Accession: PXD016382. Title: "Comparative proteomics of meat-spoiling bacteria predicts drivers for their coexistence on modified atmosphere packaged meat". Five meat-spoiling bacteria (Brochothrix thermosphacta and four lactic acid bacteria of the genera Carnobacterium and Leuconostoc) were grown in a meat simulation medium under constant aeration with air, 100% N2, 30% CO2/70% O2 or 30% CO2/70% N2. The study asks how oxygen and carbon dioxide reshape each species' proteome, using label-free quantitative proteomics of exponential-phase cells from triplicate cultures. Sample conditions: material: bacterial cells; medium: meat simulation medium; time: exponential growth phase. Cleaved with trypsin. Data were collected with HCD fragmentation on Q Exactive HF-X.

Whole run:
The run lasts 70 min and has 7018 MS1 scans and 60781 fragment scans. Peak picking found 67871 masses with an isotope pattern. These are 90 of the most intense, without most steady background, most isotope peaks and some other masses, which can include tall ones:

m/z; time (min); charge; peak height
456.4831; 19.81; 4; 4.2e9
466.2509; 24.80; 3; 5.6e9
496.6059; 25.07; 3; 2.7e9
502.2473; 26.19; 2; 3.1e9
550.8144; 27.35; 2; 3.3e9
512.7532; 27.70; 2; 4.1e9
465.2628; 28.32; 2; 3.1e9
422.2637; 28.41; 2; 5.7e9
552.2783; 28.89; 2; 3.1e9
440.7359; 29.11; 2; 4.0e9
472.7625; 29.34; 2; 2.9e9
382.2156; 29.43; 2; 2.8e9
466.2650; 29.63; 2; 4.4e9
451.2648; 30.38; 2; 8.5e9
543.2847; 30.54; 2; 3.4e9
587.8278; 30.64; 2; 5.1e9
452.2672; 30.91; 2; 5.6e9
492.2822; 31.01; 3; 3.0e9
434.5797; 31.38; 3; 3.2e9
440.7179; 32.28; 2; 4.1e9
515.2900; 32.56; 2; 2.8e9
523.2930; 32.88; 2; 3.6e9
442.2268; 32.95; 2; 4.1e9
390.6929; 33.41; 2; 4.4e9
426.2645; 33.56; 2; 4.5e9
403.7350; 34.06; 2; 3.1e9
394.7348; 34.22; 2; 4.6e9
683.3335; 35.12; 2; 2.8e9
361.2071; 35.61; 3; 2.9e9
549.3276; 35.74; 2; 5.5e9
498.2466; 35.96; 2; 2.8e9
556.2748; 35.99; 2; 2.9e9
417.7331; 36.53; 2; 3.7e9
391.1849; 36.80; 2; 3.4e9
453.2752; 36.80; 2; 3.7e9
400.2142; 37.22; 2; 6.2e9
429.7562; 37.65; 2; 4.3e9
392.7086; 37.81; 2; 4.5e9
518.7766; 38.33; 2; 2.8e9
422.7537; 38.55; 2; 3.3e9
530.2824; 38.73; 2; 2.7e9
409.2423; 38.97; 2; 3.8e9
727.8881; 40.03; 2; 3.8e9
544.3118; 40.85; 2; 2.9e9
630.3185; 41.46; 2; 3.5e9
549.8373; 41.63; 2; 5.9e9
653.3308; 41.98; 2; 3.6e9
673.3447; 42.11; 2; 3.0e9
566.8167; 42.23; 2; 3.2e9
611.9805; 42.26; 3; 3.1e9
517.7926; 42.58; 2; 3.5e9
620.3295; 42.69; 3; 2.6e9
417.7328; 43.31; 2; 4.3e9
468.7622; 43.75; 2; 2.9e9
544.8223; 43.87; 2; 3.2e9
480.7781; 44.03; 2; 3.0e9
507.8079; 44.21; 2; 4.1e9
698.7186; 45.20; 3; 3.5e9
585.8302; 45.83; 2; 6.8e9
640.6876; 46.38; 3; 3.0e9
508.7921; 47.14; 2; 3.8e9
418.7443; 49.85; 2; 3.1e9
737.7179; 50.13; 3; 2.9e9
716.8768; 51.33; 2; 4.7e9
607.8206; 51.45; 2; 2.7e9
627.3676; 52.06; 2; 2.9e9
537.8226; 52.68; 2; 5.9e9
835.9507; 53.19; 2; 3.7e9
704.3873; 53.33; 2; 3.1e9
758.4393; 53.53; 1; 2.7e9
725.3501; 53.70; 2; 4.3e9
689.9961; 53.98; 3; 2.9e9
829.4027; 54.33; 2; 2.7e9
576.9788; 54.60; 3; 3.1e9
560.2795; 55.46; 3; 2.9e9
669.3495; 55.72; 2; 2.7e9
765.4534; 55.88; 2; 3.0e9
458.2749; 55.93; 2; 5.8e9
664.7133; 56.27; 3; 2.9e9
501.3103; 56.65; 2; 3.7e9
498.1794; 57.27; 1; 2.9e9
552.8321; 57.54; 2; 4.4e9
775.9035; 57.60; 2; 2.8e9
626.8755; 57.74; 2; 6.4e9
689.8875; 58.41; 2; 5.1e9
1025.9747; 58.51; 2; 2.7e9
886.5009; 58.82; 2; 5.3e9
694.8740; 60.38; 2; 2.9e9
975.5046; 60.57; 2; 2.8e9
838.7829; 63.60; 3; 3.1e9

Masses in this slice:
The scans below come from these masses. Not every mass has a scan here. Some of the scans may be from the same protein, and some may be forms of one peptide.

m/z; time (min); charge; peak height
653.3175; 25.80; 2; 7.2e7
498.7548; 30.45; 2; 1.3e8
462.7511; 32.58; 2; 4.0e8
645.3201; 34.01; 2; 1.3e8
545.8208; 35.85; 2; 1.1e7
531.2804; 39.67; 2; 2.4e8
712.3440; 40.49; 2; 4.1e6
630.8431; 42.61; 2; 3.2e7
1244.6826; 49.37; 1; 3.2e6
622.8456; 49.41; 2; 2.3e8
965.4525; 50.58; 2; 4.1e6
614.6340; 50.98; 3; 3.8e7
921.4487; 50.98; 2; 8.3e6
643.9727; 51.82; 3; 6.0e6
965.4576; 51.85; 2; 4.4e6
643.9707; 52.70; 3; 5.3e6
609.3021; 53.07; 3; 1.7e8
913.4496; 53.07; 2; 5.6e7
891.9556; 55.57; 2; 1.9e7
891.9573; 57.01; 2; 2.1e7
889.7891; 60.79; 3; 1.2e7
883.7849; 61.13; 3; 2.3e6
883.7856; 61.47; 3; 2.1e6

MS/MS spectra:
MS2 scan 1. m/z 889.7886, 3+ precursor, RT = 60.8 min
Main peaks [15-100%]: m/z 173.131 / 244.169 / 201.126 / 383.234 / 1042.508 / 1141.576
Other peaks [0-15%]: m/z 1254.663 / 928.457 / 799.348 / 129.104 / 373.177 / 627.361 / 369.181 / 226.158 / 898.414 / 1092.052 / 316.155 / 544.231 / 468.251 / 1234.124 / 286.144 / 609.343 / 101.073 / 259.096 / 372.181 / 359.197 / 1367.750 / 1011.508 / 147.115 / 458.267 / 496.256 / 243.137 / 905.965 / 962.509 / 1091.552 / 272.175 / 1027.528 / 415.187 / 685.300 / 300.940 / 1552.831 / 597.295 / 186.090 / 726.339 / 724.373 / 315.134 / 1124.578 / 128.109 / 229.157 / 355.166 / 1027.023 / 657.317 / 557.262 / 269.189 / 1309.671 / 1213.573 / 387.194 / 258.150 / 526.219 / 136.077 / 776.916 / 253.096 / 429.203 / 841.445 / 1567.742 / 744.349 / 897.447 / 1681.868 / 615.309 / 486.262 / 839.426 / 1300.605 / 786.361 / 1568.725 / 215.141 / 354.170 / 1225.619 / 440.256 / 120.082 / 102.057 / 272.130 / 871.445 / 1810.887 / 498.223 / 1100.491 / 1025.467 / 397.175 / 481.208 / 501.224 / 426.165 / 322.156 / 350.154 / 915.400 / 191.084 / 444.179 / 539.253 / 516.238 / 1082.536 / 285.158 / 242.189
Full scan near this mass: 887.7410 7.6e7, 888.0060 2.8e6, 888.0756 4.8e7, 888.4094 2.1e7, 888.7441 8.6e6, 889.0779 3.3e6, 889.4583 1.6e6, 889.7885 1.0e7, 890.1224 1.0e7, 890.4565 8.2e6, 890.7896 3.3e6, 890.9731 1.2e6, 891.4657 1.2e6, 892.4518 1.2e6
Best candidate: TVN[Deamidated]GLEEIEEGQLLVNGFDLHDPK
How sure: 99%
Runners-up: none
From: Glutamate transport ATP-binding protein (C122C_1643, A0ABP2BC05)
Peak assignments: 101.073 (immonium Q), 102.057 (immonium E), 120.082 (immonium F), 129.104 (y1-H2O+), 147.115 (y1+), 173.131 (a2+), 186.090 (int. GQ), 201.126 (b2+), 215.141 (int. LE-CO), 226.158 (y2-H2O+), 243.137 (int. LE), 244.169 (y2+), 253.096 (int. HD), 259.096 (int. EE), 272.130 (int. VN[Deamidated]G), 286.144 (int. N[Deamidated]GL), 315.134 (int. EGQ), 316.155 (b3+), 354.170 (int. LEE-H2O), 355.166 (b4-H2O+), 359.197 (y3+), 372.181 (int. LEE), 373.177 (b4+), 415.187 (int. N[Deamidated]GLE), 429.203 (int. GLEE), 444.179 (int. EEGQ), 458.267 (a5+), 468.251 (b5-H2O+), 481.208 (int. DLHD), 486.262 (b5+), 496.256 (y4+), 501.224 (int. EEIE), 597.295 (b6-H2O+), 609.343 (y5+), 615.309 (b6+), 724.373 (y6+), 726.339 (b7-H2O+), 744.349 (b7+), 776.916 (y14++), 839.426 (b8-H2O+), 841.445 (y15++), 871.445 (y7+), 897.447 (y16-NH3++), 905.965 (y16++), 928.457 (y8+), 962.509 (y17++), 1027.023 (y18++), 1027.528 (y18++ iso1), 1042.508 (y9+), 1082.536 (y19-H2O++), 1091.552 (y19++), 1092.052 (y19++ iso1), 1141.576 (y10+), 1234.124 (y22++), 1254.663 (y11+), 1300.605 (b12+), 1367.750 (y12+), 1552.831 (y14+), 1681.868 (y15+)

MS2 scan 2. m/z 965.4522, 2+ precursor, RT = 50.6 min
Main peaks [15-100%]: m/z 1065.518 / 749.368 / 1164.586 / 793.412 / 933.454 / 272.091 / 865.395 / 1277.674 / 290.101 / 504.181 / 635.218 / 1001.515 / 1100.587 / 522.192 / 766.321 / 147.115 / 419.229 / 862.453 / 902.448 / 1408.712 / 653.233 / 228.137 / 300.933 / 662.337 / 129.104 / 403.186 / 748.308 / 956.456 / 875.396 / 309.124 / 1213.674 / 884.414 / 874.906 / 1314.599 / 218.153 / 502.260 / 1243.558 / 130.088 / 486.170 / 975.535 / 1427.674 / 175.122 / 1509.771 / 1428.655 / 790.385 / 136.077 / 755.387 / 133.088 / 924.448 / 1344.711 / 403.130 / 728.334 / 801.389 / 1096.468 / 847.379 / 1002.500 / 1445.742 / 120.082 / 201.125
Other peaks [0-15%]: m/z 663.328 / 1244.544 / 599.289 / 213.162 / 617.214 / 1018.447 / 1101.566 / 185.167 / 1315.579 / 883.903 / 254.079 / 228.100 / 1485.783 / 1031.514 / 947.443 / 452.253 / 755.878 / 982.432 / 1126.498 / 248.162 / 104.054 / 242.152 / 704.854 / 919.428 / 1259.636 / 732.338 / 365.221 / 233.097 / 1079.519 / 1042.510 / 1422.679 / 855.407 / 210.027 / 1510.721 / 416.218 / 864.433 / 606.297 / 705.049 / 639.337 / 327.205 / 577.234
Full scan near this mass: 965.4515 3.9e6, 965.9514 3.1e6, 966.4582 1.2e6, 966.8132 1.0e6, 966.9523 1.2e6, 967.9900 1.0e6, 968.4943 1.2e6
Best candidate: DSSMTMLVVTHEM[Oxidation]SFAK
How sure: 99%
Runners-up: none
From: Glutamate transport ATP-binding protein (C122C_1643, A0ABP2BC05)
Peak assignments: 104.054 (immonium M), 120.082 (immonium F), 129.104 (y1-H2O+), 130.088 (y1-NH3+), 147.115 (y1+), 185.167 (int. LV-CO), 201.125 (y2-NH3+), 213.162 (int. LV), 218.153 (y2+), 233.097 (int. MT), 272.091 (b3-H2O+), 290.101 (b3+), 365.221 (y3+), 403.130 (b4-H2O+), 452.253 (y4+), 504.181 (b5-H2O+), 522.192 (b5+), 599.289 (y5+), 635.218 (b6-H2O+), 639.337 (y11++), 653.233 (b6+), 704.854 (y12++), 728.334 (y6+), 748.308 (b7-H2O+), 755.387 (y13++), 766.321 (b7+), 847.379 (b8-H2O+), 855.407 (y15-H2O++), 864.433 (y15++), 865.395 (b8+), 902.448 (y8-CH4SO+), 933.454 (p-CH4SO++), 956.456 (p-H2O++), 1001.515 (y9-CH4SO+), 1065.518 (y9+), 1100.587 (y10-CH4SO+), 1164.586 (y10+), 1213.674 (y11-CH4SO+), 1259.636 (y11-H2O+), 1277.674 (y11+), 1344.711 (y12-CH4SO+), 1408.712 (y12+), 1509.771 (y13+)

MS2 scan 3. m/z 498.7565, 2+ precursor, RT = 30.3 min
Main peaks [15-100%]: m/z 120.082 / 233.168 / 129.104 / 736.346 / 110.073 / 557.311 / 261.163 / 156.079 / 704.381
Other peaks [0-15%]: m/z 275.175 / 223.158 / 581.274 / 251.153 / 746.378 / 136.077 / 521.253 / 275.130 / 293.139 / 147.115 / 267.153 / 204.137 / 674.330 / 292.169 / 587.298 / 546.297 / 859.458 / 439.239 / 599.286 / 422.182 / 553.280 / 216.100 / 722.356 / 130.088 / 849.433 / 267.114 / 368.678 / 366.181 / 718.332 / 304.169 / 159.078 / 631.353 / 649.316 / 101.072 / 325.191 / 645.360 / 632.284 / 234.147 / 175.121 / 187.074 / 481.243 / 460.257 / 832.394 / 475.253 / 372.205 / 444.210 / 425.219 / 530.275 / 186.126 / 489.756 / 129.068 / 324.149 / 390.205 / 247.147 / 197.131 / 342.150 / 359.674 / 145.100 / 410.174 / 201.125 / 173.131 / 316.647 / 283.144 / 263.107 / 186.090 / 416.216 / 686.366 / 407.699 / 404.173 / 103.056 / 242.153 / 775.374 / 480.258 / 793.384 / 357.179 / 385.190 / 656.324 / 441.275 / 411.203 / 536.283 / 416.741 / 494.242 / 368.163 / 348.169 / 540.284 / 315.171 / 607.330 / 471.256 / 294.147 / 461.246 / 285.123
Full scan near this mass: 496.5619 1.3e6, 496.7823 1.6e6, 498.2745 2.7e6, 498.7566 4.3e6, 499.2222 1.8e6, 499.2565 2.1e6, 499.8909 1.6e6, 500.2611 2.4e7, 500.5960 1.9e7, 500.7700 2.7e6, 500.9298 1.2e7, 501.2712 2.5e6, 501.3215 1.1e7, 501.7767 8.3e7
Best candidate: FLSQVEHH
How sure: 99%
Runners-up: none
From: Glutamate transport ATP-binding protein (C122C_1643, A0ABP2BC05)
Peak assignments: 101.072 (immonium Q), 110.073 (immonium H), 120.082 (immonium F), 156.079 (y1+), 173.131 (int. LS-CO), 201.125 (int. LS), 216.100 (int. SQ), 233.168 (a2+), 261.163 (b2+), 267.114 (int. EH), 275.130 (y2-H2O+), 293.139 (y2+), 315.171 (int. SQV), 316.647 (y5-NH3++), 357.179 (int. QVE), 359.674 (y6-H2O++), 368.678 (y6++), 404.173 (y3-H2O+), 416.216 (y7-H2O++), 422.182 (y3+), 425.219 (y7++), 494.242 (int. QVEH), 521.253 (y4+), 557.311 (b5-H2O+), 632.284 (y5-NH3+), 649.316 (y5+), 686.366 (b6-H2O+), 718.332 (y6-H2O+), 736.346 (y6+), 849.433 (y7+)
Probably co-isolated: HLDGLADAGK, 2+, precursor 498.77. Ions: 147.115 (y1+), 204.137 (y2+), 251.153 (b2+), 275.175 (y3+), 366.181 (b3+), 390.205 (y4+), 607.330 (b6+), 631.353 (y7+), 722.356 (b7+), 746.378 (y8+), 859.458 (y9+)

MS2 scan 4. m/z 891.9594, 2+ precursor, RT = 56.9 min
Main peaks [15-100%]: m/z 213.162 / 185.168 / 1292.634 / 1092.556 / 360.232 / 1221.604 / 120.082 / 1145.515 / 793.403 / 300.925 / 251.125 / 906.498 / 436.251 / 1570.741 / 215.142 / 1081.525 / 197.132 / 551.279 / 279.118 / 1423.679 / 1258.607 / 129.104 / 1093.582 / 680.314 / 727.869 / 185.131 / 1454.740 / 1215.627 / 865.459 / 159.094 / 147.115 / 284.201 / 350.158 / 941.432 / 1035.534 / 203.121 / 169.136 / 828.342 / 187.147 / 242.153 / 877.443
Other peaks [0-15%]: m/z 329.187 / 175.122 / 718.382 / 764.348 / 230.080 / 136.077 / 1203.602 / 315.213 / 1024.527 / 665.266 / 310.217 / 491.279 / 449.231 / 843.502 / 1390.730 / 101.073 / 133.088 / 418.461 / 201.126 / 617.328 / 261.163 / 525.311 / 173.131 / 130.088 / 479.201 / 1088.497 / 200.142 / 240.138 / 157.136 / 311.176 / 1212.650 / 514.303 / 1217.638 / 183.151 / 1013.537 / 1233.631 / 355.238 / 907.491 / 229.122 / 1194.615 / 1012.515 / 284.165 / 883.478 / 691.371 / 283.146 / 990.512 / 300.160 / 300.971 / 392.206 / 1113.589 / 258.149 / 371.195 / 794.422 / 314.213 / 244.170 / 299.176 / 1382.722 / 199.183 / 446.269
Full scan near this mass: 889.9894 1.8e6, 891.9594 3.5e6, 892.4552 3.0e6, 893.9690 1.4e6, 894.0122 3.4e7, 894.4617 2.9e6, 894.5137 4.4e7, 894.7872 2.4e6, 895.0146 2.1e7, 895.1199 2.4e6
Best candidate: VIFMAEGEILEDSTTK
How sure: 99%
Runners-up: none
From: Glutamate transport ATP-binding protein (C122C_1643, A0ABP2BC05)
Peak assignments: 120.082 (immonium F), 129.104 (y1-H2O+), 130.088 (y1-NH3+), 147.115 (y1+), 185.168 (a2+), 213.162 (b2+), 300.160 (int. GEI), 350.158 (int. FMA), 360.232 (b3+), 392.206 (int. IFM), 479.201 (int. FMAE), 491.279 (b4+), 551.279 (y5+), 680.314 (y6+), 793.403 (y7+), 990.512 (b9+), 1035.534 (y9+), 1092.556 (y10+), 1221.604 (y11+), 1292.634 (y12+), 1423.679 (y13+), 1570.741 (y14+)

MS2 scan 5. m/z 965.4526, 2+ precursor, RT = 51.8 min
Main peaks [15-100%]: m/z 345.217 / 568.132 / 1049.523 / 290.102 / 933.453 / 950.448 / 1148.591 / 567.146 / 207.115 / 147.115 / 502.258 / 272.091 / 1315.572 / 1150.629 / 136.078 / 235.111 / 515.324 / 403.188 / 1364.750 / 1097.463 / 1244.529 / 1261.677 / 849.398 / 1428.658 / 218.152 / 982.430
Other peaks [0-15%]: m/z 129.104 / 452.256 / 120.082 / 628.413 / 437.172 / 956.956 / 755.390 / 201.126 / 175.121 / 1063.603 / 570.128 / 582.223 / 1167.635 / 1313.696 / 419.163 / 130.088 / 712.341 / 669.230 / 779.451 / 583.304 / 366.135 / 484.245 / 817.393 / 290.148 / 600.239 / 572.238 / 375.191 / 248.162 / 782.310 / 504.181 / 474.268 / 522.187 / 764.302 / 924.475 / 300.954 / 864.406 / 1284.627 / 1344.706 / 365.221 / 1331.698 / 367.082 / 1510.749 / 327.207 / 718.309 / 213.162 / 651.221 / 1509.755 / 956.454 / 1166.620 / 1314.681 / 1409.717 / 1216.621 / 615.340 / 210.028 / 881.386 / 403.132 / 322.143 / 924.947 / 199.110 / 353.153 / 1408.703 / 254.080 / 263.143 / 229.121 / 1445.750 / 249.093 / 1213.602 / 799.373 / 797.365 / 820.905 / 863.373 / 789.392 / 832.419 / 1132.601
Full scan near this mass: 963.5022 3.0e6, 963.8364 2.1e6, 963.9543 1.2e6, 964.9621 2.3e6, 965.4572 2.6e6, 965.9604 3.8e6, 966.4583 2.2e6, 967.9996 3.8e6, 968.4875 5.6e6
The same precursor as scan 2. A modification may sit on another residue here, which would move the fragments between the two sites. Shared peaks include that scan's b5+, y1+, y2+, y3+, y4+, y12+, y13+ and y13++.
Best candidate: DSSMTM[Oxidation]LVVTHEMSFAK
How sure: 99%
Runners-up: none
From: Glutamate transport ATP-binding protein (C122C_1643, A0ABP2BC05)
Peak assignments: 120.082 (immonium F), 129.104 (y1-H2O+), 130.088 (y1-NH3+), 147.115 (y1+), 201.126 (y2-NH3+), 218.152 (y2+), 272.091 (b3-H2O+), 290.102 (b3+), 365.221 (y3+), 403.132 (b4-H2O+), 452.256 (y4+), 504.181 (b5-H2O+), 522.187 (b5+), 583.304 (y5+), 651.221 (b6-H2O+), 669.230 (b6+), 712.341 (y6+), 755.390 (y13++), 764.302 (b7-H2O+), 782.310 (b7+), 820.905 (y14++), 849.398 (y7+), 863.373 (b8-H2O+), 881.386 (b8+), 933.453 (p-CH4SO++), 950.448 (y8+), 956.454 (p-H2O++), 956.956 (p-H2O++ iso1), 1049.523 (y9+), 1148.591 (y10+), 1261.677 (y11+), 1344.706 (y12-CH4SO+), 1408.703 (y12+), 1409.717 (y12+ iso1), 1509.755 (y13+), 1510.749 (y13+ iso1)

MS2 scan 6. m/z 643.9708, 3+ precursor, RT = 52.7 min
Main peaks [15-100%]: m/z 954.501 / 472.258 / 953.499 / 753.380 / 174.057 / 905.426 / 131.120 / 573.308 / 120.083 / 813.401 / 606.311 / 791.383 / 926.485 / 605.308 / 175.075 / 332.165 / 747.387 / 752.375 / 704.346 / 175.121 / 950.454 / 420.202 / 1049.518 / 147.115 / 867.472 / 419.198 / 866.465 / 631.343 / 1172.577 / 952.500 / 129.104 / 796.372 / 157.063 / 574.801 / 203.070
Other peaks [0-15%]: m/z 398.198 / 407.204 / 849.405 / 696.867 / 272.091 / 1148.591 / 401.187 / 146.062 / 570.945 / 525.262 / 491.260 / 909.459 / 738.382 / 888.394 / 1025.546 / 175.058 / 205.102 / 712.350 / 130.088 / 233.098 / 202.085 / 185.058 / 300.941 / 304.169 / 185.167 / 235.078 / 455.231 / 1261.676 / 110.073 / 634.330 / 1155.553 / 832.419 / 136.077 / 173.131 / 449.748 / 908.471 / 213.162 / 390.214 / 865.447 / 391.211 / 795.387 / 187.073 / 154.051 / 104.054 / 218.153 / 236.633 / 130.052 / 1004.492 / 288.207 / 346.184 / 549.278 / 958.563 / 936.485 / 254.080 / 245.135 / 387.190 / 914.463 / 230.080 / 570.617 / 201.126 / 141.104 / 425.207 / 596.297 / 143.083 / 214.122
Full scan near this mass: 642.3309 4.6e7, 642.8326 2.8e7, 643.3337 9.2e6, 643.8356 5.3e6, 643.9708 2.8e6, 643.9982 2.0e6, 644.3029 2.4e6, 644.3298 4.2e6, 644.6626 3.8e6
The same neutral mass as scan 5, at another charge. A modification may sit on another residue here, which would move the fragments between the two sites. The peaks in common include scan 5's y1+, y2+, y6+, y7+, y8+, y9+, y10+ and y11+.
Best candidate: DSSM[Oxidation]TMLVVTHEMSFAK
How sure: 98%
Runners-up: none
From: Glutamate transport ATP-binding protein (C122C_1643, A0ABP2BC05)
Peak assignments: 104.054 (immonium M), 110.073 (immonium H), 120.083 (immonium F), 129.104 (y1-H2O+), 130.088 (y1-NH3+), 147.115 (y1+), 175.075 (a2+), 185.058 (b2-H2O+), 201.126 (y2-NH3+), 203.070 (b2+), 218.153 (y2+), 272.091 (b3-H2O+), 425.207 (y7++), 525.262 (y9++), 574.801 (y10++), 631.343 (y11++), 696.867 (y12++), 712.350 (y6+), 738.382 (y13-H2O++), 747.387 (y13++), 849.405 (y7+), 950.454 (y8+), 1049.518 (y9+), 1148.591 (y10+), 1261.676 (y11+)
Probably co-isolated: QFSHLEAIVNSMTPAER, 3+, precursor 644.00. Ions: 175.121 (y1+), 472.258 (y4+), 573.308 (y5+), 704.346 (y6+), 791.383 (y7+), 813.401 (b7+), 905.426 (y8+), 926.485 (b8+), 1004.492 (y9+)

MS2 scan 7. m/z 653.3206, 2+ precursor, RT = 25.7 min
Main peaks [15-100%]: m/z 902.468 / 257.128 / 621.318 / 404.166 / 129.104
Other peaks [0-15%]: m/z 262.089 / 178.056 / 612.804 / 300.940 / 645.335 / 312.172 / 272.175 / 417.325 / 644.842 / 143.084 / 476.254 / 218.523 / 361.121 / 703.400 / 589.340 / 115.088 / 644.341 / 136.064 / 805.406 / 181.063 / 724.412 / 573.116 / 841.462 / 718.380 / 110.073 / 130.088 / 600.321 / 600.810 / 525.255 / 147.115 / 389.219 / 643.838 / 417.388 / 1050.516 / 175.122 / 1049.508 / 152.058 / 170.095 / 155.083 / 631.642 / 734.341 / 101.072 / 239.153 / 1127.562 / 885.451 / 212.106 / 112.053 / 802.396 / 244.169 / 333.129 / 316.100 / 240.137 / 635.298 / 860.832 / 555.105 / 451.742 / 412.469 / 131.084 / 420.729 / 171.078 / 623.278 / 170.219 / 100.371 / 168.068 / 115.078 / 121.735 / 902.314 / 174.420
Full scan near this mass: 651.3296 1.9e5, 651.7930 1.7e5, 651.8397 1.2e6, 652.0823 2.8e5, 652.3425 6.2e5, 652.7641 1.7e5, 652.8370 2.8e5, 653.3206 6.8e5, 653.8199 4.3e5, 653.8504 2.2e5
Best candidate: AANM[Oxidation]PSELSGGQK
How sure: 99%
Runners-up: none
From: Glutamate transport ATP-binding protein (C122C_1643, A0ABP2BC05)
Peak assignments: 101.072 (immonium Q), 115.088 (a2+), 129.104 (y1-H2O+), 130.088 (y1-NH3+), 143.084 (b2+), 147.115 (y1+), 257.128 (b3+), 333.129 (int. ANM[Oxidation]), 389.219 (y4+), 404.166 (b4+), 451.742 (y9++), 476.254 (y5+), 525.255 (y10++), 589.340 (y6+), 621.318 (p-CH4SO++), 718.380 (y7+), 805.406 (y8+), 885.451 (y9-NH3+), 902.468 (y9+), 1049.508 (y10+), 1050.516 (y10+ iso1)

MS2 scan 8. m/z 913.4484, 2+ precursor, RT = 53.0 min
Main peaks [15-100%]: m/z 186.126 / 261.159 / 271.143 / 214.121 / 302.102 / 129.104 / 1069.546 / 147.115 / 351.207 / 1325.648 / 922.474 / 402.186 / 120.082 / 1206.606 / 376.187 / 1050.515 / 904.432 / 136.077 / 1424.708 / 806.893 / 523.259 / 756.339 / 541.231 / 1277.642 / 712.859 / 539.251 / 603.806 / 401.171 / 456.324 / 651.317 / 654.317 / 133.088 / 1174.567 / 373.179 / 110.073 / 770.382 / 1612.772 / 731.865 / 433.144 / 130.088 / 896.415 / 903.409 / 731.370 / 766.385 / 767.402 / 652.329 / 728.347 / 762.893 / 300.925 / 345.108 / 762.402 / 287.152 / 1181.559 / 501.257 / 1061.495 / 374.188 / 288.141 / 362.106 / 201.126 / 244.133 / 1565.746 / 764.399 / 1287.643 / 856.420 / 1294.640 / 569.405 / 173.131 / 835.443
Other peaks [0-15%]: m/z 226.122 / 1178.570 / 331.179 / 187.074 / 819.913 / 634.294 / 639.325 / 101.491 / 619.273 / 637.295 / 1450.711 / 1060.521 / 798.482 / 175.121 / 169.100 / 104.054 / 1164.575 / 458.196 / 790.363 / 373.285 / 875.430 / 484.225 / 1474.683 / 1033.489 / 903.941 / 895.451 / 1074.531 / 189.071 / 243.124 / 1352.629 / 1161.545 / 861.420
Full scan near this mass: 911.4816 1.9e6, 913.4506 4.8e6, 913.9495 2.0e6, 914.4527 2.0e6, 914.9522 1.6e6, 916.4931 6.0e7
Best candidate: NVGMVFQHFNLYDNK
How sure: 99%
Runners-up: none
From: Glutamate transport ATP-binding protein (C122C_1643, A0ABP2BC05)
Peak assignments: 104.054 (immonium M), 110.073 (immonium H), 120.082 (immonium F), 129.104 (y1-H2O+), 130.088 (y1-NH3+), 136.077 (immonium Y), 147.115 (y1+), 186.126 (a2+), 189.071 (int. GM), 214.121 (b2+), 244.133 (y2-NH3+), 261.159 (y2+), 271.143 (b3+), 288.141 (int. VGM), 374.188 (a4+), 376.187 (y3+), 402.186 (b4+), 484.225 (b5-NH3+), 501.257 (b5+), 539.251 (y4+), 652.329 (y5+), 654.317 (y10-H2O++), 712.859 (y11++), 766.385 (y6+), 806.893 (y13++), 856.420 (y14++), 895.451 (b8-H2O+), 896.415 (b8-NH3+), 904.432 (p-H2O++), 1033.489 (y8-NH3+), 1050.515 (y8+), 1060.521 (b9+), 1161.545 (y9-NH3+), 1174.567 (b10+), 1178.570 (y9+), 1287.643 (b11+), 1325.648 (y10+), 1424.708 (y11+), 1450.711 (b12+), 1565.746 (b13+), 1612.772 (y13+)

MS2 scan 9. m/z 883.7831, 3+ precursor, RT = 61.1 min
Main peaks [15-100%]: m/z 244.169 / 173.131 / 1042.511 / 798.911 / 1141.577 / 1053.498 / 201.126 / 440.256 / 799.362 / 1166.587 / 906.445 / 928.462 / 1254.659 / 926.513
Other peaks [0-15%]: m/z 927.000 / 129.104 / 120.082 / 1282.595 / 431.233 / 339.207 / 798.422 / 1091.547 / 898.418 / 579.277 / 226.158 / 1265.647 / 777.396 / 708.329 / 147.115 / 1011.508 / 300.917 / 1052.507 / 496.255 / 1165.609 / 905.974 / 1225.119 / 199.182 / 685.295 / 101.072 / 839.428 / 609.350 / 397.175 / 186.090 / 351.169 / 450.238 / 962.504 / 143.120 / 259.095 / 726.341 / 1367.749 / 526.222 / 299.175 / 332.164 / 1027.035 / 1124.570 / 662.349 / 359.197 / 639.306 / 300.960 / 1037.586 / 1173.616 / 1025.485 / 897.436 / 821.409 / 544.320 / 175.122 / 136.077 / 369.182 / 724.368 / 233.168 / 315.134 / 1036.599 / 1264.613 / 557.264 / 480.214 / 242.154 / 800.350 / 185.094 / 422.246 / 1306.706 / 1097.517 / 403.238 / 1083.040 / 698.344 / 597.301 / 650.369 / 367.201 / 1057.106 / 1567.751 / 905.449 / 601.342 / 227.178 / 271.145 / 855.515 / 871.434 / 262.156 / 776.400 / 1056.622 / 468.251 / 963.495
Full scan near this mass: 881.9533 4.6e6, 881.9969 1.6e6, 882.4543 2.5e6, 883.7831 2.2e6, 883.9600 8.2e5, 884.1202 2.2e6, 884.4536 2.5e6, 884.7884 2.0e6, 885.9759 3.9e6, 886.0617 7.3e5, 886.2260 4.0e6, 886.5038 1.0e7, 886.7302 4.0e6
Compared with scan 1, the neutral mass is about 18.02 Da lighter. Shared peaks include scan 1's y9+, y10+, y11+, y12+, y16++, y17++, y18++ and y19++. Shifted by that mass, divided by the ion's charge: that scan's b5+ to 468.251, b6+ to 597.301, b7+ to 726.341, b12+ to 1282.595, y22++ to 1225.119.
Best candidate: TVN[Ammonia-loss]GLEEIEEGQLLVNGFDLHDPK
How sure: 70%
Runners-up: none of these, probability 30%
From: Glutamate transport ATP-binding protein (C122C_1643, A0ABP2BC05), if the peptide is right
Peak assignments: 101.072 (immonium Q), 120.082 (immonium F), 129.104 (y1-H2O+), 147.115 (y1+), 173.131 (a2+), 186.090 (int. GQ), 199.182 (int. LL-CO), 201.126 (b2+), 226.158 (y2-H2O+), 227.178 (int. LL), 242.154 (int. QL), 244.169 (y2+), 259.095 (int. EE), 271.145 (int. VNG), 299.175 (int. GQL), 315.134 (int. EGQ), 359.197 (y3+), 367.201 (int. VN[Ammonia-loss]GL), 397.175 (int. N[Ammonia-loss]GLE), 440.256 (a5+), 450.238 (b5-H2O+), 468.251 (b5+), 496.255 (y4+), 579.277 (b6-H2O+), 597.301 (b6+), 609.350 (y5+), 698.344 (a7+), 708.329 (b7-H2O+), 724.368 (y6+), 726.341 (b7+), 821.409 (b8-H2O+), 839.428 (b8+), 871.434 (y7+), 905.974 (y16++), 928.462 (y8+), 962.504 (y17++), 1025.485 (y9-NH3+), 1027.035 (y18++), 1042.511 (y9+), 1083.040 (y19-NH3++), 1091.547 (y19++), 1097.517 (b10+), 1141.577 (y10+), 1225.119 (y22++), 1254.659 (y11+), 1265.647 (y23-H2O++), 1282.595 (b12+), 1367.749 (y12+)

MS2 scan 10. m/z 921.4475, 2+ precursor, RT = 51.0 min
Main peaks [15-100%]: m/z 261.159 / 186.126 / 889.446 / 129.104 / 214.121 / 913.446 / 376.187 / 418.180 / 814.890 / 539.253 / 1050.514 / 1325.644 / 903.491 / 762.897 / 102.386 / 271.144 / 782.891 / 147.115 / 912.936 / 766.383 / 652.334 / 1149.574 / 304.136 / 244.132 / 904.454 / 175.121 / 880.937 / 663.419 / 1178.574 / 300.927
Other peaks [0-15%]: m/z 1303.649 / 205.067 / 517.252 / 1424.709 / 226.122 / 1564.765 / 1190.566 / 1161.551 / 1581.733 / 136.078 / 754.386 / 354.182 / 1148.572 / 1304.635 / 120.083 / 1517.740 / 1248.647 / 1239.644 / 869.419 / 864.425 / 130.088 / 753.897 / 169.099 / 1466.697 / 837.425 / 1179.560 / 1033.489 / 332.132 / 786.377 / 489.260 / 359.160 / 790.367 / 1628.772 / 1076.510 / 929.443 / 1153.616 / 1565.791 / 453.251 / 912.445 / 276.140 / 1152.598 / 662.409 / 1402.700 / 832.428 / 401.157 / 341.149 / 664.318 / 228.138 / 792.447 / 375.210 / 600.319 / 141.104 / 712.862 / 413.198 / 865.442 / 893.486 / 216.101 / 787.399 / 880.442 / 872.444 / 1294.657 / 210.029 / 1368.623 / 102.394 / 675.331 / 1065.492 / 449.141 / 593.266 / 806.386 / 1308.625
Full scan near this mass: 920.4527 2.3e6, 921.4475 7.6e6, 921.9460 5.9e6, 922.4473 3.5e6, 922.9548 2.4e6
Compared with scan 8, this peptide measures about 16.00 Da heavier. The peaks in common include that scan's y4+, y5+, y6+, y8+, y9+, y10+, y11+ and y11++. Moved by the same mass: that scan's b4+ to 418.180, b5+ to 517.252, b9+ to 1076.510, b10+ to 1190.566, b11+ to 1303.649.
Best candidate: NVGM[Oxidation]VFQHFNLYDNK
How sure: 99%
Runners-up: none
From: Glutamate transport ATP-binding protein (C122C_1643, A0ABP2BC05)
Peak assignments: 120.083 (immonium F), 129.104 (y1-H2O+), 130.088 (y1-NH3+), 136.078 (immonium Y), 147.115 (y1+), 186.126 (a2+), 205.067 (int. GM[Oxidation]), 214.121 (b2+), 228.138 (int. NL), 244.132 (y2-NH3+), 261.159 (y2+), 271.144 (b3+), 276.140 (int. FQ), 304.136 (int. VGM[Oxidation]), 354.182 (b4-CH4SO+), 359.160 (y3-NH3+), 375.210 (int. VFQ), 376.187 (y3+), 401.157 (b4-NH3+), 413.198 (int. FQH), 418.180 (b4+), 453.251 (b5-CH4SO+), 517.252 (b5+), 539.253 (y4+), 600.319 (b6-CH4SO+), 652.334 (y5+), 664.318 (b6+), 712.862 (y11++), 766.383 (y6+), 782.891 (y13-CH4SO++), 786.377 (y12++), 814.890 (y13++), 832.428 (y14-CH4SO++), 864.425 (y14++), 865.442 (b8-CH4SO+), 889.446 (p-CH4SO++), 912.445 (p-H2O++), 912.936 (p-NH3++), 913.446 (y7+), 929.443 (b8+), 1033.489 (y8-NH3+), 1050.514 (y8+), 1076.510 (b9+), 1161.551 (y9-NH3+), 1178.574 (y9+), 1190.566 (b10+), 1239.644 (b11-CH4SO+), 1303.649 (b11+), 1308.625 (y10-NH3+), 1325.644 (y10+), 1402.700 (b12-CH4SO+), 1424.709 (y11+), 1466.697 (b12+), 1517.740 (b13-CH4SO+), 1564.765 (y13-CH4SO+), 1581.733 (b13+), 1628.772 (y13+)

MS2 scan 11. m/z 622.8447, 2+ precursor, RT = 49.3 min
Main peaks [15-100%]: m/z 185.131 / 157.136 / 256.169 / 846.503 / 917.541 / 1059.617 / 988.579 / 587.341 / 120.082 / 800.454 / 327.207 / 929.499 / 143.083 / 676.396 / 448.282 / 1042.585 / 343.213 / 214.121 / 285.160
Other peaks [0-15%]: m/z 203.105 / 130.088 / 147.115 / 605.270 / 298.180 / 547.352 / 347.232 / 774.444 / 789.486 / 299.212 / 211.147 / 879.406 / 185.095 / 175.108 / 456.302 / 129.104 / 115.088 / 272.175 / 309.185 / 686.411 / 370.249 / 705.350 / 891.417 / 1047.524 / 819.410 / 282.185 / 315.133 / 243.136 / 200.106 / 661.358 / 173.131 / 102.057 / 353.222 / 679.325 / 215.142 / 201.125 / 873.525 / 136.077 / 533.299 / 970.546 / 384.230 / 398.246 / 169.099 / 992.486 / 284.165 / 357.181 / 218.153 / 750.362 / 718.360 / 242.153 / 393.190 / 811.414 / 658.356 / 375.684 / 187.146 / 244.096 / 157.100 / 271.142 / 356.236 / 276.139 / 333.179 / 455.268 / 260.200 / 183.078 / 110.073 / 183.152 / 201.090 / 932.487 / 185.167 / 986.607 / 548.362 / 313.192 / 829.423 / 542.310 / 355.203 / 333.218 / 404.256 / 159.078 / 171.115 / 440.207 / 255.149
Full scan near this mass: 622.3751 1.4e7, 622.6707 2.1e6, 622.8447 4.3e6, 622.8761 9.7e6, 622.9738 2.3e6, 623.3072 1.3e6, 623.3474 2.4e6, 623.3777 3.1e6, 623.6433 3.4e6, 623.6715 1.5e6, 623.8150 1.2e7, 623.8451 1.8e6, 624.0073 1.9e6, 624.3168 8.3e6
Best candidate: TTLENVMLAPR
How sure: 99%
Runners-up: none
From: Glutamate transport ATP-binding protein (C122C_1643, A0ABP2BC05)
Peak assignments: 102.057 (immonium E), 175.108 (a2+), 185.095 (b2-H2O+), 203.105 (b2+), 255.149 (y2-NH3+), 272.175 (y2+), 298.180 (b3-H2O+), 343.213 (y3+), 456.302 (y4+), 587.341 (y5+), 658.356 (b6+), 686.411 (y6+), 800.454 (y7+), 929.499 (y8+), 1042.585 (y9+)
Probably co-isolated: ALAAAGLEVTSIK, 2+, precursor 622.37. Ions: 147.115 (y1+), 185.131 (b2+), 256.169 (b3+), 260.200 (y2+), 327.207 (b4+), 347.232 (y3+), 398.246 (b5+), 448.282 (y4+), 455.268 (b6+), 547.352 (y5+), 676.396 (y6+), 789.486 (y7+), 846.503 (y8+), 917.541 (y9+), 988.579 (y10+), 1059.617 (y11+)

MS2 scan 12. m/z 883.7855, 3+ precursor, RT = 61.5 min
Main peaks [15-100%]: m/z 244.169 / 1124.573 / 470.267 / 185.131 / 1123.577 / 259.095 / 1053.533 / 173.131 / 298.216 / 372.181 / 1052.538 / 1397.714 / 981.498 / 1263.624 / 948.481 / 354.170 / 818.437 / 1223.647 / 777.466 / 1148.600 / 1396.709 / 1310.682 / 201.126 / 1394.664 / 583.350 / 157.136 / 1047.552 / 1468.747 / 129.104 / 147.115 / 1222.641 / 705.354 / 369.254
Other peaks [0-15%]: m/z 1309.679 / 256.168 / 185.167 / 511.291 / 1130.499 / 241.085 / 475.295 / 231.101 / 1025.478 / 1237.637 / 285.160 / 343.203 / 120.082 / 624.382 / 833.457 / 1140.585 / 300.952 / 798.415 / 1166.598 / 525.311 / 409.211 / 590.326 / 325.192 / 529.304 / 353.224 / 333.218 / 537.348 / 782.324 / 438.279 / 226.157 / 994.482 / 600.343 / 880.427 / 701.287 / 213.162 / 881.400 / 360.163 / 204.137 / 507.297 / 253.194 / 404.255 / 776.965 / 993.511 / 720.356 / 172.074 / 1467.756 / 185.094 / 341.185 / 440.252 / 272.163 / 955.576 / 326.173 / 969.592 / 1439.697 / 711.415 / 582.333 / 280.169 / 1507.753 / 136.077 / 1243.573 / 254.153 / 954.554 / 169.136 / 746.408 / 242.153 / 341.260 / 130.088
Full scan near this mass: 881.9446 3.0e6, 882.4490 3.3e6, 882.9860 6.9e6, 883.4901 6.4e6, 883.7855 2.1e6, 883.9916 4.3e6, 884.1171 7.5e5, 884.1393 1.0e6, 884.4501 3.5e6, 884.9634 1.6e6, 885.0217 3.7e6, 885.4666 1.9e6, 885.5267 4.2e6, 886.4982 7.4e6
Best candidate: TVNGLEEIEEGQLLVN[Ammonia-loss]GFDLHDPK
How sure: 35%
Runners-up: none of these, probability 65%
From: Glutamate transport ATP-binding protein (C122C_1643, A0ABP2BC05), if the peptide is right
Peak assignments: 120.082 (immonium F), 129.104 (y1-H2O+), 130.088 (y1-NH3+), 147.115 (y1+), 173.131 (a2+), 201.126 (b2+), 226.157 (y2-H2O+), 244.169 (y2+), 341.185 (y3-H2O+), 1025.478 (y9+), 1237.637 (y11+)

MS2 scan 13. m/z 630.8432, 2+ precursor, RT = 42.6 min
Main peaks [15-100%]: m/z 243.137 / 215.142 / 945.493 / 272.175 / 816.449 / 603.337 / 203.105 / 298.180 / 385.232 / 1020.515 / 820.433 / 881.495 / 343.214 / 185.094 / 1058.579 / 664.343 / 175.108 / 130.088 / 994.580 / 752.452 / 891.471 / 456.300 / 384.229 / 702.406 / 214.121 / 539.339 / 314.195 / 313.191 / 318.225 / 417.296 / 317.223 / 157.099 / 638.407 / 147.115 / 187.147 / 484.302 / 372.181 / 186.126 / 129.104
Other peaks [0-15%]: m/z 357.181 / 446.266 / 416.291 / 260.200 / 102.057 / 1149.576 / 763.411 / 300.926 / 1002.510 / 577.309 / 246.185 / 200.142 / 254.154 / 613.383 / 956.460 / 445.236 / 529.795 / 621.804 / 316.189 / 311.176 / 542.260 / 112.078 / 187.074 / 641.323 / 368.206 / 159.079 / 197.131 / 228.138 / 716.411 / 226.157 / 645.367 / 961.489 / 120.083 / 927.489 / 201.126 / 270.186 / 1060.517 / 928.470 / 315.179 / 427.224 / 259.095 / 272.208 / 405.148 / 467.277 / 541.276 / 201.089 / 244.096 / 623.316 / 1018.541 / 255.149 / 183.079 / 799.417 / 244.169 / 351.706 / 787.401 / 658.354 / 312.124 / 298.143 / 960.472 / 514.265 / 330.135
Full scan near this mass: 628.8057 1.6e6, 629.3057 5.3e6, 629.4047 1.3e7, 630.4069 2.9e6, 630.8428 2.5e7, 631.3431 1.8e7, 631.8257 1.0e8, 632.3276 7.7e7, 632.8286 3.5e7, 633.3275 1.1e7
Relative to scan 11, the neutral mass is about 16.00 Da heavier. Shared peaks include scan 11's b2+, b6+, y2+, y3+ and y4+. Shifted by that mass: scan 11's y5+ to 603.337, y6+ to 702.406, y7+ to 816.449, y8+ to 945.493, y9+ to 1058.579.
Best candidate: TTLENVM[Oxidation]LAPR
How sure: 99%
Runners-up: none
From: Glutamate transport ATP-binding protein (C122C_1643, A0ABP2BC05)
Peak assignments: 102.057 (immonium E), 175.108 (a2+), 185.094 (b2-H2O+), 203.105 (b2+), 255.149 (y2-NH3+), 272.175 (y2+), 298.180 (b3-H2O+), 316.189 (b3+), 343.214 (y3+), 351.706 (y6++), 357.181 (int. LEN), 427.224 (b4-H2O+), 445.236 (b4+), 456.300 (y4+), 529.795 (y9++), 539.339 (y5-CH4SO+), 603.337 (y5+), 638.407 (y6-CH4SO+), 641.323 (b6-NH3+), 658.354 (b6+), 702.406 (y6+), 752.452 (y7-CH4SO+), 799.417 (y7-NH3+), 816.449 (y7+), 881.495 (y8-CH4SO+), 927.489 (y8-H2O+), 928.470 (y8-NH3+), 945.493 (y8+), 994.580 (y9-CH4SO+), 1058.579 (y9+)

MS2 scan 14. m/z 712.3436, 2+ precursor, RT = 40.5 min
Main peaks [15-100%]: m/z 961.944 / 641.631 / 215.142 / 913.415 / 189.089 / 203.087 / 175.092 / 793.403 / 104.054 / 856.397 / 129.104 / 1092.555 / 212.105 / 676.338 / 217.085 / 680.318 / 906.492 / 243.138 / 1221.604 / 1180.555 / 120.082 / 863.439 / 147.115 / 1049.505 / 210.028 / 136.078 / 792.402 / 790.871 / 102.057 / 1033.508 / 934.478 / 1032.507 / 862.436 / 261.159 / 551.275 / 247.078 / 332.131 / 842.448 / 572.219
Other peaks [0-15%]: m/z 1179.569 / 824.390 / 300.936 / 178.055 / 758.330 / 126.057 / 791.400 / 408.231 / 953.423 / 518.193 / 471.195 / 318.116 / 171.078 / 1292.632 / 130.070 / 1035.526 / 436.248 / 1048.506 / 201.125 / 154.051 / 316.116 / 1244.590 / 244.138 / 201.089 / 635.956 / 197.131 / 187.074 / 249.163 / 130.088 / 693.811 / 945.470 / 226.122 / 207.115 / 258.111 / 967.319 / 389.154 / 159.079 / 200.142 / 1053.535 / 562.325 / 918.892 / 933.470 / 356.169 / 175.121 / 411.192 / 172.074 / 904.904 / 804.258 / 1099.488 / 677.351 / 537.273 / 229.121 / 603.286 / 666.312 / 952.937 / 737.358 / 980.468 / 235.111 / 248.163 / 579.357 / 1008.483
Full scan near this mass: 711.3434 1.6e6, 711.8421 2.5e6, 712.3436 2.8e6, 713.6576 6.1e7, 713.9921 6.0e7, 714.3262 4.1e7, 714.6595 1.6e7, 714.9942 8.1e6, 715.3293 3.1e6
Compared with scan 4, this peptide measures about 359.23 Da lighter. Shared peaks include that scan's y1+, y5+, y6+, y7+, y9+, y10+, y11+ and y12+.
Best candidate: MAEGEILEDSTTK
How sure: 99%
Runners-up: none
From: Glutamate transport ATP-binding protein (C122C_1643, A0ABP2BC05)
Peak assignments: 102.057 (immonium E), 104.054 (immonium M), 129.104 (y1-H2O+), 130.088 (y1-NH3+), 147.115 (y1+), 175.092 (a2+), 203.087 (b2+), 248.163 (y2+), 258.111 (int. AEG), 316.116 (int. EGE), 332.131 (b3+), 389.154 (b4+), 436.248 (y4+), 518.193 (b5+), 551.275 (y5+), 680.318 (y6+), 793.403 (y7+), 906.492 (y8+), 1035.526 (y9+), 1092.555 (y10+), 1221.604 (y11+), 1292.632 (y12+)

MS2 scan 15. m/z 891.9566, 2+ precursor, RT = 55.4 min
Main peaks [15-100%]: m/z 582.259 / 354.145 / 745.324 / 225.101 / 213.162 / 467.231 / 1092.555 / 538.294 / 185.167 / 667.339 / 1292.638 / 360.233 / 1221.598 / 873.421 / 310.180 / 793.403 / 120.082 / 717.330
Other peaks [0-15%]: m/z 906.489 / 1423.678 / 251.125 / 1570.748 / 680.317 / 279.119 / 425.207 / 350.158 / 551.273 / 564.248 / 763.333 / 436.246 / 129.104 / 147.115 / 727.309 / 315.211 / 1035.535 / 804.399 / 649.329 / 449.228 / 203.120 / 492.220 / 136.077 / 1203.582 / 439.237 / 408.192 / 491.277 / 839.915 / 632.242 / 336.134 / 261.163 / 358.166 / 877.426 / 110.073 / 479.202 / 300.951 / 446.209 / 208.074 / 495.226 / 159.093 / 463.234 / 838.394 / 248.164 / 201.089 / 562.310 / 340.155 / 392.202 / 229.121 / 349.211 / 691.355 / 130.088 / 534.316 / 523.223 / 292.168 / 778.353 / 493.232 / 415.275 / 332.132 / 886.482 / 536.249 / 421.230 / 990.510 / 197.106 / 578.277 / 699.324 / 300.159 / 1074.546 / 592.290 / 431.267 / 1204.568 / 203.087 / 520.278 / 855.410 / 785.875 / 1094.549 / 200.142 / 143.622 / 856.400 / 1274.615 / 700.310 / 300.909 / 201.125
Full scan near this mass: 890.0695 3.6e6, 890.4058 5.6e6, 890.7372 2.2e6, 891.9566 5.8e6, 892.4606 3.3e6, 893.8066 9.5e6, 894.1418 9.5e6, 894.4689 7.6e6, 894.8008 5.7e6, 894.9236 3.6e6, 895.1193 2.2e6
Same precursor as scan 4. Shared peaks include that scan's y6+, y7+, y9+, y10+, y11+, y12+, y13+ and y14+.
Best candidate: VIFMAEGEILEDSTTK
How sure: 99%
Runners-up: none
From: Glutamate transport ATP-binding protein (C122C_1643, A0ABP2BC05)
Peak assignments: 120.082 (immonium F), 129.104 (y1-H2O+), 130.088 (y1-NH3+), 147.115 (y1+), 185.167 (a2+), 213.162 (b2+), 248.164 (y2+), 300.159 (int. GEI), 332.132 (int. MAE), 340.155 (int. LED-H2O), 349.211 (y3+), 350.158 (int. FMA), 358.166 (int. LED), 360.233 (b3+), 392.202 (int. IFM), 436.246 (y4+), 479.202 (int. FMAE), 491.277 (b4+), 534.316 (a5+), 551.273 (y5+), 562.310 (b5+), 680.317 (y6+), 691.355 (b6+), 785.875 (y14++), 793.403 (y7+), 877.426 (b8+), 906.489 (y8+), 990.510 (b9+), 1035.535 (y9+), 1074.546 (y10-H2O+), 1092.555 (y10+), 1203.582 (y11-H2O+), 1204.568 (y11-NH3+), 1221.598 (y11+), 1274.615 (y12-H2O+), 1292.638 (y12+), 1423.678 (y13+), 1570.748 (y14+)

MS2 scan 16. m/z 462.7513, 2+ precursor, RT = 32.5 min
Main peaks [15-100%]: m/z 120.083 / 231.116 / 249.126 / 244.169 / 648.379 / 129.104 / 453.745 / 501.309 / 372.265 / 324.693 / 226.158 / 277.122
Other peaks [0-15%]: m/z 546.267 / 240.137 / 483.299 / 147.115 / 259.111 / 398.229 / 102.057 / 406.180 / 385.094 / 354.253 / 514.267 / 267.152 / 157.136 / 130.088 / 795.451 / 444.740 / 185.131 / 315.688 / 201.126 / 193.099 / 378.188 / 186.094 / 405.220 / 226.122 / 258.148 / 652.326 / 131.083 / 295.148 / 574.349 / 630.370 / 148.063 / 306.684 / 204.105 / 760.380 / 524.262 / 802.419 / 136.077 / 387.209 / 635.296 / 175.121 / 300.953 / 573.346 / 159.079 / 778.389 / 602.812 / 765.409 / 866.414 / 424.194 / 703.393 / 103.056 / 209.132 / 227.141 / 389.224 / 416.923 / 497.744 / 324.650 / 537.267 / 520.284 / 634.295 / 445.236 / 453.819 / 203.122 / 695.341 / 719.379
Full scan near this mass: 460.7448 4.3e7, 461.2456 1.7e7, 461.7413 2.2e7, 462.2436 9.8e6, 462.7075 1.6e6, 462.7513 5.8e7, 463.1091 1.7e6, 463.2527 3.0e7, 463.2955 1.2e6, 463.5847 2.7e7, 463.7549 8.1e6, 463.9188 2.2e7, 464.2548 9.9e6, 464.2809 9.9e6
Best candidate: EFFEKPK
How sure: 99%
Runners-up: none
From: Glutamate transport ATP-binding protein (C122C_1643, A0ABP2BC05)
Peak assignments: 102.057 (a1+), 120.083 (immonium F), 129.104 (y1-H2O+), 130.088 (y1-NH3+), 147.115 (y1+), 226.158 (y2-H2O+), 227.141 (y2-NH3+), 240.137 (int. EK-H2O), 244.169 (y2+), 249.126 (a2+), 258.148 (int. EK), 259.111 (b2-H2O+), 267.152 (int. FF-CO), 277.122 (b2+), 295.148 (int. FF), 315.688 (y5-H2O++), 324.693 (y5++), 354.253 (y3-H2O+), 372.265 (y3+), 387.209 (int. FEK-H2O), 389.224 (y6-H2O++), 398.229 (y6++), 405.220 (int. FEK), 406.180 (b3-H2O+), 424.194 (b3+), 453.745 (p-H2O++), 483.299 (y4-H2O+), 501.309 (y4+), 630.370 (y5-H2O+), 648.379 (y5+), 760.380 (b6-H2O+), 778.389 (b6+), 795.451 (y6+)

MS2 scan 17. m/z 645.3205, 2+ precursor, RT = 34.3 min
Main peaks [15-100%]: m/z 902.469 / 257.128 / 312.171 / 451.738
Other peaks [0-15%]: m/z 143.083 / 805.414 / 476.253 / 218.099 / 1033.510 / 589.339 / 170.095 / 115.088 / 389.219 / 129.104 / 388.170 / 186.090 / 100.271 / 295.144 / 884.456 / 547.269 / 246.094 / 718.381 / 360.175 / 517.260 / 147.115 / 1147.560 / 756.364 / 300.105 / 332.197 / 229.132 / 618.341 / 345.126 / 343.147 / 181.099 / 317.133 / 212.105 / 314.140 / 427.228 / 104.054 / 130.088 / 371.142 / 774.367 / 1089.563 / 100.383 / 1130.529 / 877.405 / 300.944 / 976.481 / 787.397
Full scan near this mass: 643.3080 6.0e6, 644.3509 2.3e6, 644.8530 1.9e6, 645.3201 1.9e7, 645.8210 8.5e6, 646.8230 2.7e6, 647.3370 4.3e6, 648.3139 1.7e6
Against scan 7, this peptide measures about 16.00 Da lighter. Shared peaks include that scan's y1+, y4+, y5+, y6+, y7+, y8+, y9+ and y9++. Shifted by that mass, divided by the ion's charge: that scan's b4+ to 388.170, y10+ to 1033.510, y10++ to 517.260.
Best candidate: AANMPSELSGGQK
How sure: 99%
Runners-up: none
From: Glutamate transport ATP-binding protein (C122C_1643, A0ABP2BC05)
Peak assignments: 104.054 (immonium M), 115.088 (a2+), 129.104 (y1-H2O+), 130.088 (y1-NH3+), 143.083 (b2+), 147.115 (y1+), 186.090 (int. AN), 218.099 (int. NM-CO), 229.132 (a3+), 246.094 (int. NM), 257.128 (b3+), 314.140 (int. PSE), 317.133 (int. ANM), 332.197 (y3+), 343.147 (int. NMP), 360.175 (a4+), 371.142 (b4-NH3+), 388.170 (b4+), 389.219 (y4+), 427.228 (int. PSEL), 451.738 (y9++), 476.253 (y5+), 517.260 (y10++), 589.339 (y6+), 718.381 (y7+), 787.397 (y8-H2O+), 805.414 (y8+), 884.456 (y9-H2O+), 902.469 (y9+), 1033.510 (y10+), 1130.529 (y11-NH3+), 1147.560 (y11+)

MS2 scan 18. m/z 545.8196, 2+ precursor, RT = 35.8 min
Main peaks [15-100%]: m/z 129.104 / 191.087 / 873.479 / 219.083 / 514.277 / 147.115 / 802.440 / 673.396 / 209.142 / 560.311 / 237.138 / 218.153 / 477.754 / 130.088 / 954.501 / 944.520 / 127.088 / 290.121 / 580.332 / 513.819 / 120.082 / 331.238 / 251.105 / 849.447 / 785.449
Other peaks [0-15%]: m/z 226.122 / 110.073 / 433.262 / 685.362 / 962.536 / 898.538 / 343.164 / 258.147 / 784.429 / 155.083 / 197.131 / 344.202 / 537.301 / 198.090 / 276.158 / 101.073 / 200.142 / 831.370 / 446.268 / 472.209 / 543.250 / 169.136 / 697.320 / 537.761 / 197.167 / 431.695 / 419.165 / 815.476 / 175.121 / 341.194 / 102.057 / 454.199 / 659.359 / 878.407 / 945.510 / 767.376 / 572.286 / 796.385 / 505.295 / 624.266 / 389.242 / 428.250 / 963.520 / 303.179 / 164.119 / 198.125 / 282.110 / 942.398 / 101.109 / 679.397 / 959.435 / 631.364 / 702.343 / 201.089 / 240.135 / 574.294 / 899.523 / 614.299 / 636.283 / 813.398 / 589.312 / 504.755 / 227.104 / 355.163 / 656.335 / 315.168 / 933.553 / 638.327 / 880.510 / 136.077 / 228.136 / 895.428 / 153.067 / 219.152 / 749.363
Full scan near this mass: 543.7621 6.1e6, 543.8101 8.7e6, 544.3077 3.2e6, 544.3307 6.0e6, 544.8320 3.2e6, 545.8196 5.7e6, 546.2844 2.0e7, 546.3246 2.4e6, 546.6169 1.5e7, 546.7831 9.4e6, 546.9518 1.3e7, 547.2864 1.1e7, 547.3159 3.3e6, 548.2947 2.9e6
Best candidate: KLAM[Oxidation]ELLEK
How sure: 90%
Runners-up: none
From: Glutamate transport ATP-binding protein (C122C_1643, A0ABP2BC05)
Peak assignments: 101.109 (a1+), 102.057 (immonium E), 129.104 (y1-H2O+), 130.088 (y1-NH3+), 147.115 (y1+), 258.147 (y2-H2O+), 276.158 (y2+), 389.242 (y3+), 513.819 (p-CH4SO++), 537.301 (p-NH3++), 572.286 (b5-NH3+), 589.312 (b5+), 631.364 (y5+), 685.362 (b6-NH3+), 785.449 (y7-CH4SO+), 815.476 (b7+), 849.447 (y7+), 898.538 (y8-CH4SO+), 944.520 (b8+), 945.510 (y8-NH3+), 962.536 (y8+)
Probably co-isolated: HVPVFVQEDM[Oxidation]VGHK, 3+, precursor 546.62. Ions: 237.138 (b2+), 341.194 (y3+), 433.262 (b4+), 580.332 (b5+), 679.397 (b6+), 831.370 (y7+), 959.435 (y8+)

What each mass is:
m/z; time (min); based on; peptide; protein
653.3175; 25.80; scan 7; AANM[Oxidation]PSELSGGQK; Glutamate transport ATP-binding protein (A0ABP2BC05)
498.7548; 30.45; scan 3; FLSQVEHH; Glutamate transport ATP-binding protein (A0ABP2BC05)
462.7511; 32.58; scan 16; EFFEKPK; Glutamate transport ATP-binding protein (A0ABP2BC05)
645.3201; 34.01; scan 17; AANMPSELSGGQK; Glutamate transport ATP-binding protein (A0ABP2BC05)
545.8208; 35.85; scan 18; KLAM[Oxidation]ELLEK; Glutamate transport ATP-binding protein (A0ABP2BC05)
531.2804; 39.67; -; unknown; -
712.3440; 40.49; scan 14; MAEGEILEDSTTK; Glutamate transport ATP-binding protein (A0ABP2BC05)
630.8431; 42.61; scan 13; TTLENVM[Oxidation]LAPR; Glutamate transport ATP-binding protein (A0ABP2BC05)
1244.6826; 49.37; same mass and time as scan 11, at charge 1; TTLENVMLAPR; Glutamate transport ATP-binding protein (A0ABP2BC05)
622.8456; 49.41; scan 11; TTLENVMLAPR; Glutamate transport ATP-binding protein (A0ABP2BC05)
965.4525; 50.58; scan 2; DSSMTMLVVTHEM[Oxidation]SFAK; Glutamate transport ATP-binding protein (A0ABP2BC05)
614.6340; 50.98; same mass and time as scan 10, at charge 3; NVGM[Oxidation]VFQHFNLYDNK; Glutamate transport ATP-binding protein (A0ABP2BC05)
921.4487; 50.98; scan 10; NVGM[Oxidation]VFQHFNLYDNK; Glutamate transport ATP-binding protein (A0ABP2BC05)
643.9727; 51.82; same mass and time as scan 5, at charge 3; DSSMTM[Oxidation]LVVTHEMSFAK; Glutamate transport ATP-binding protein (A0ABP2BC05)
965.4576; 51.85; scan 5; DSSMTM[Oxidation]LVVTHEMSFAK; Glutamate transport ATP-binding protein (A0ABP2BC05)
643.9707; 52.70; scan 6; DSSM[Oxidation]TMLVVTHEMSFAK; Glutamate transport ATP-binding protein (A0ABP2BC05)
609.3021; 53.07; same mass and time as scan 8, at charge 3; NVGMVFQHFNLYDNK; Glutamate transport ATP-binding protein (A0ABP2BC05)
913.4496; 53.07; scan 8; NVGMVFQHFNLYDNK; Glutamate transport ATP-binding protein (A0ABP2BC05)
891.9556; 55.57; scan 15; VIFMAEGEILEDSTTK; Glutamate transport ATP-binding protein (A0ABP2BC05)
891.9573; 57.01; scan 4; VIFMAEGEILEDSTTK; Glutamate transport ATP-binding protein (A0ABP2BC05)
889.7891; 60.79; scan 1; TVN[Deamidated]GLEEIEEGQLLVNGFDLHDPK; Glutamate transport ATP-binding protein (A0ABP2BC05)
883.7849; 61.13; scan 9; TVN[Ammonia-loss]GLEEIEEGQLLVNGFDLHDPK (uncertain); Glutamate transport ATP-binding protein (A0ABP2BC05), if the peptide is right
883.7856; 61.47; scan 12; TVNGLEEIEEGQLLVN[Ammonia-loss]GFDLHDPK (only a guess); Glutamate transport ATP-binding protein (A0ABP2BC05), if the peptide is right

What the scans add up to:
- Scans 1, 2, 3, 4, 5, 6, 7, 8, 10, 11, 13, 14, 15, 16, 17 and 18: 10 peptides of Glutamate transport ATP-binding protein (C122C_1643, A0ABP2BC05). These scans cover residues 48-71, 80-105, 117-125, 132-144, 187-203, 209-231 and 238-245 of its 245 residues. Scans 9 and 12 may belong here too.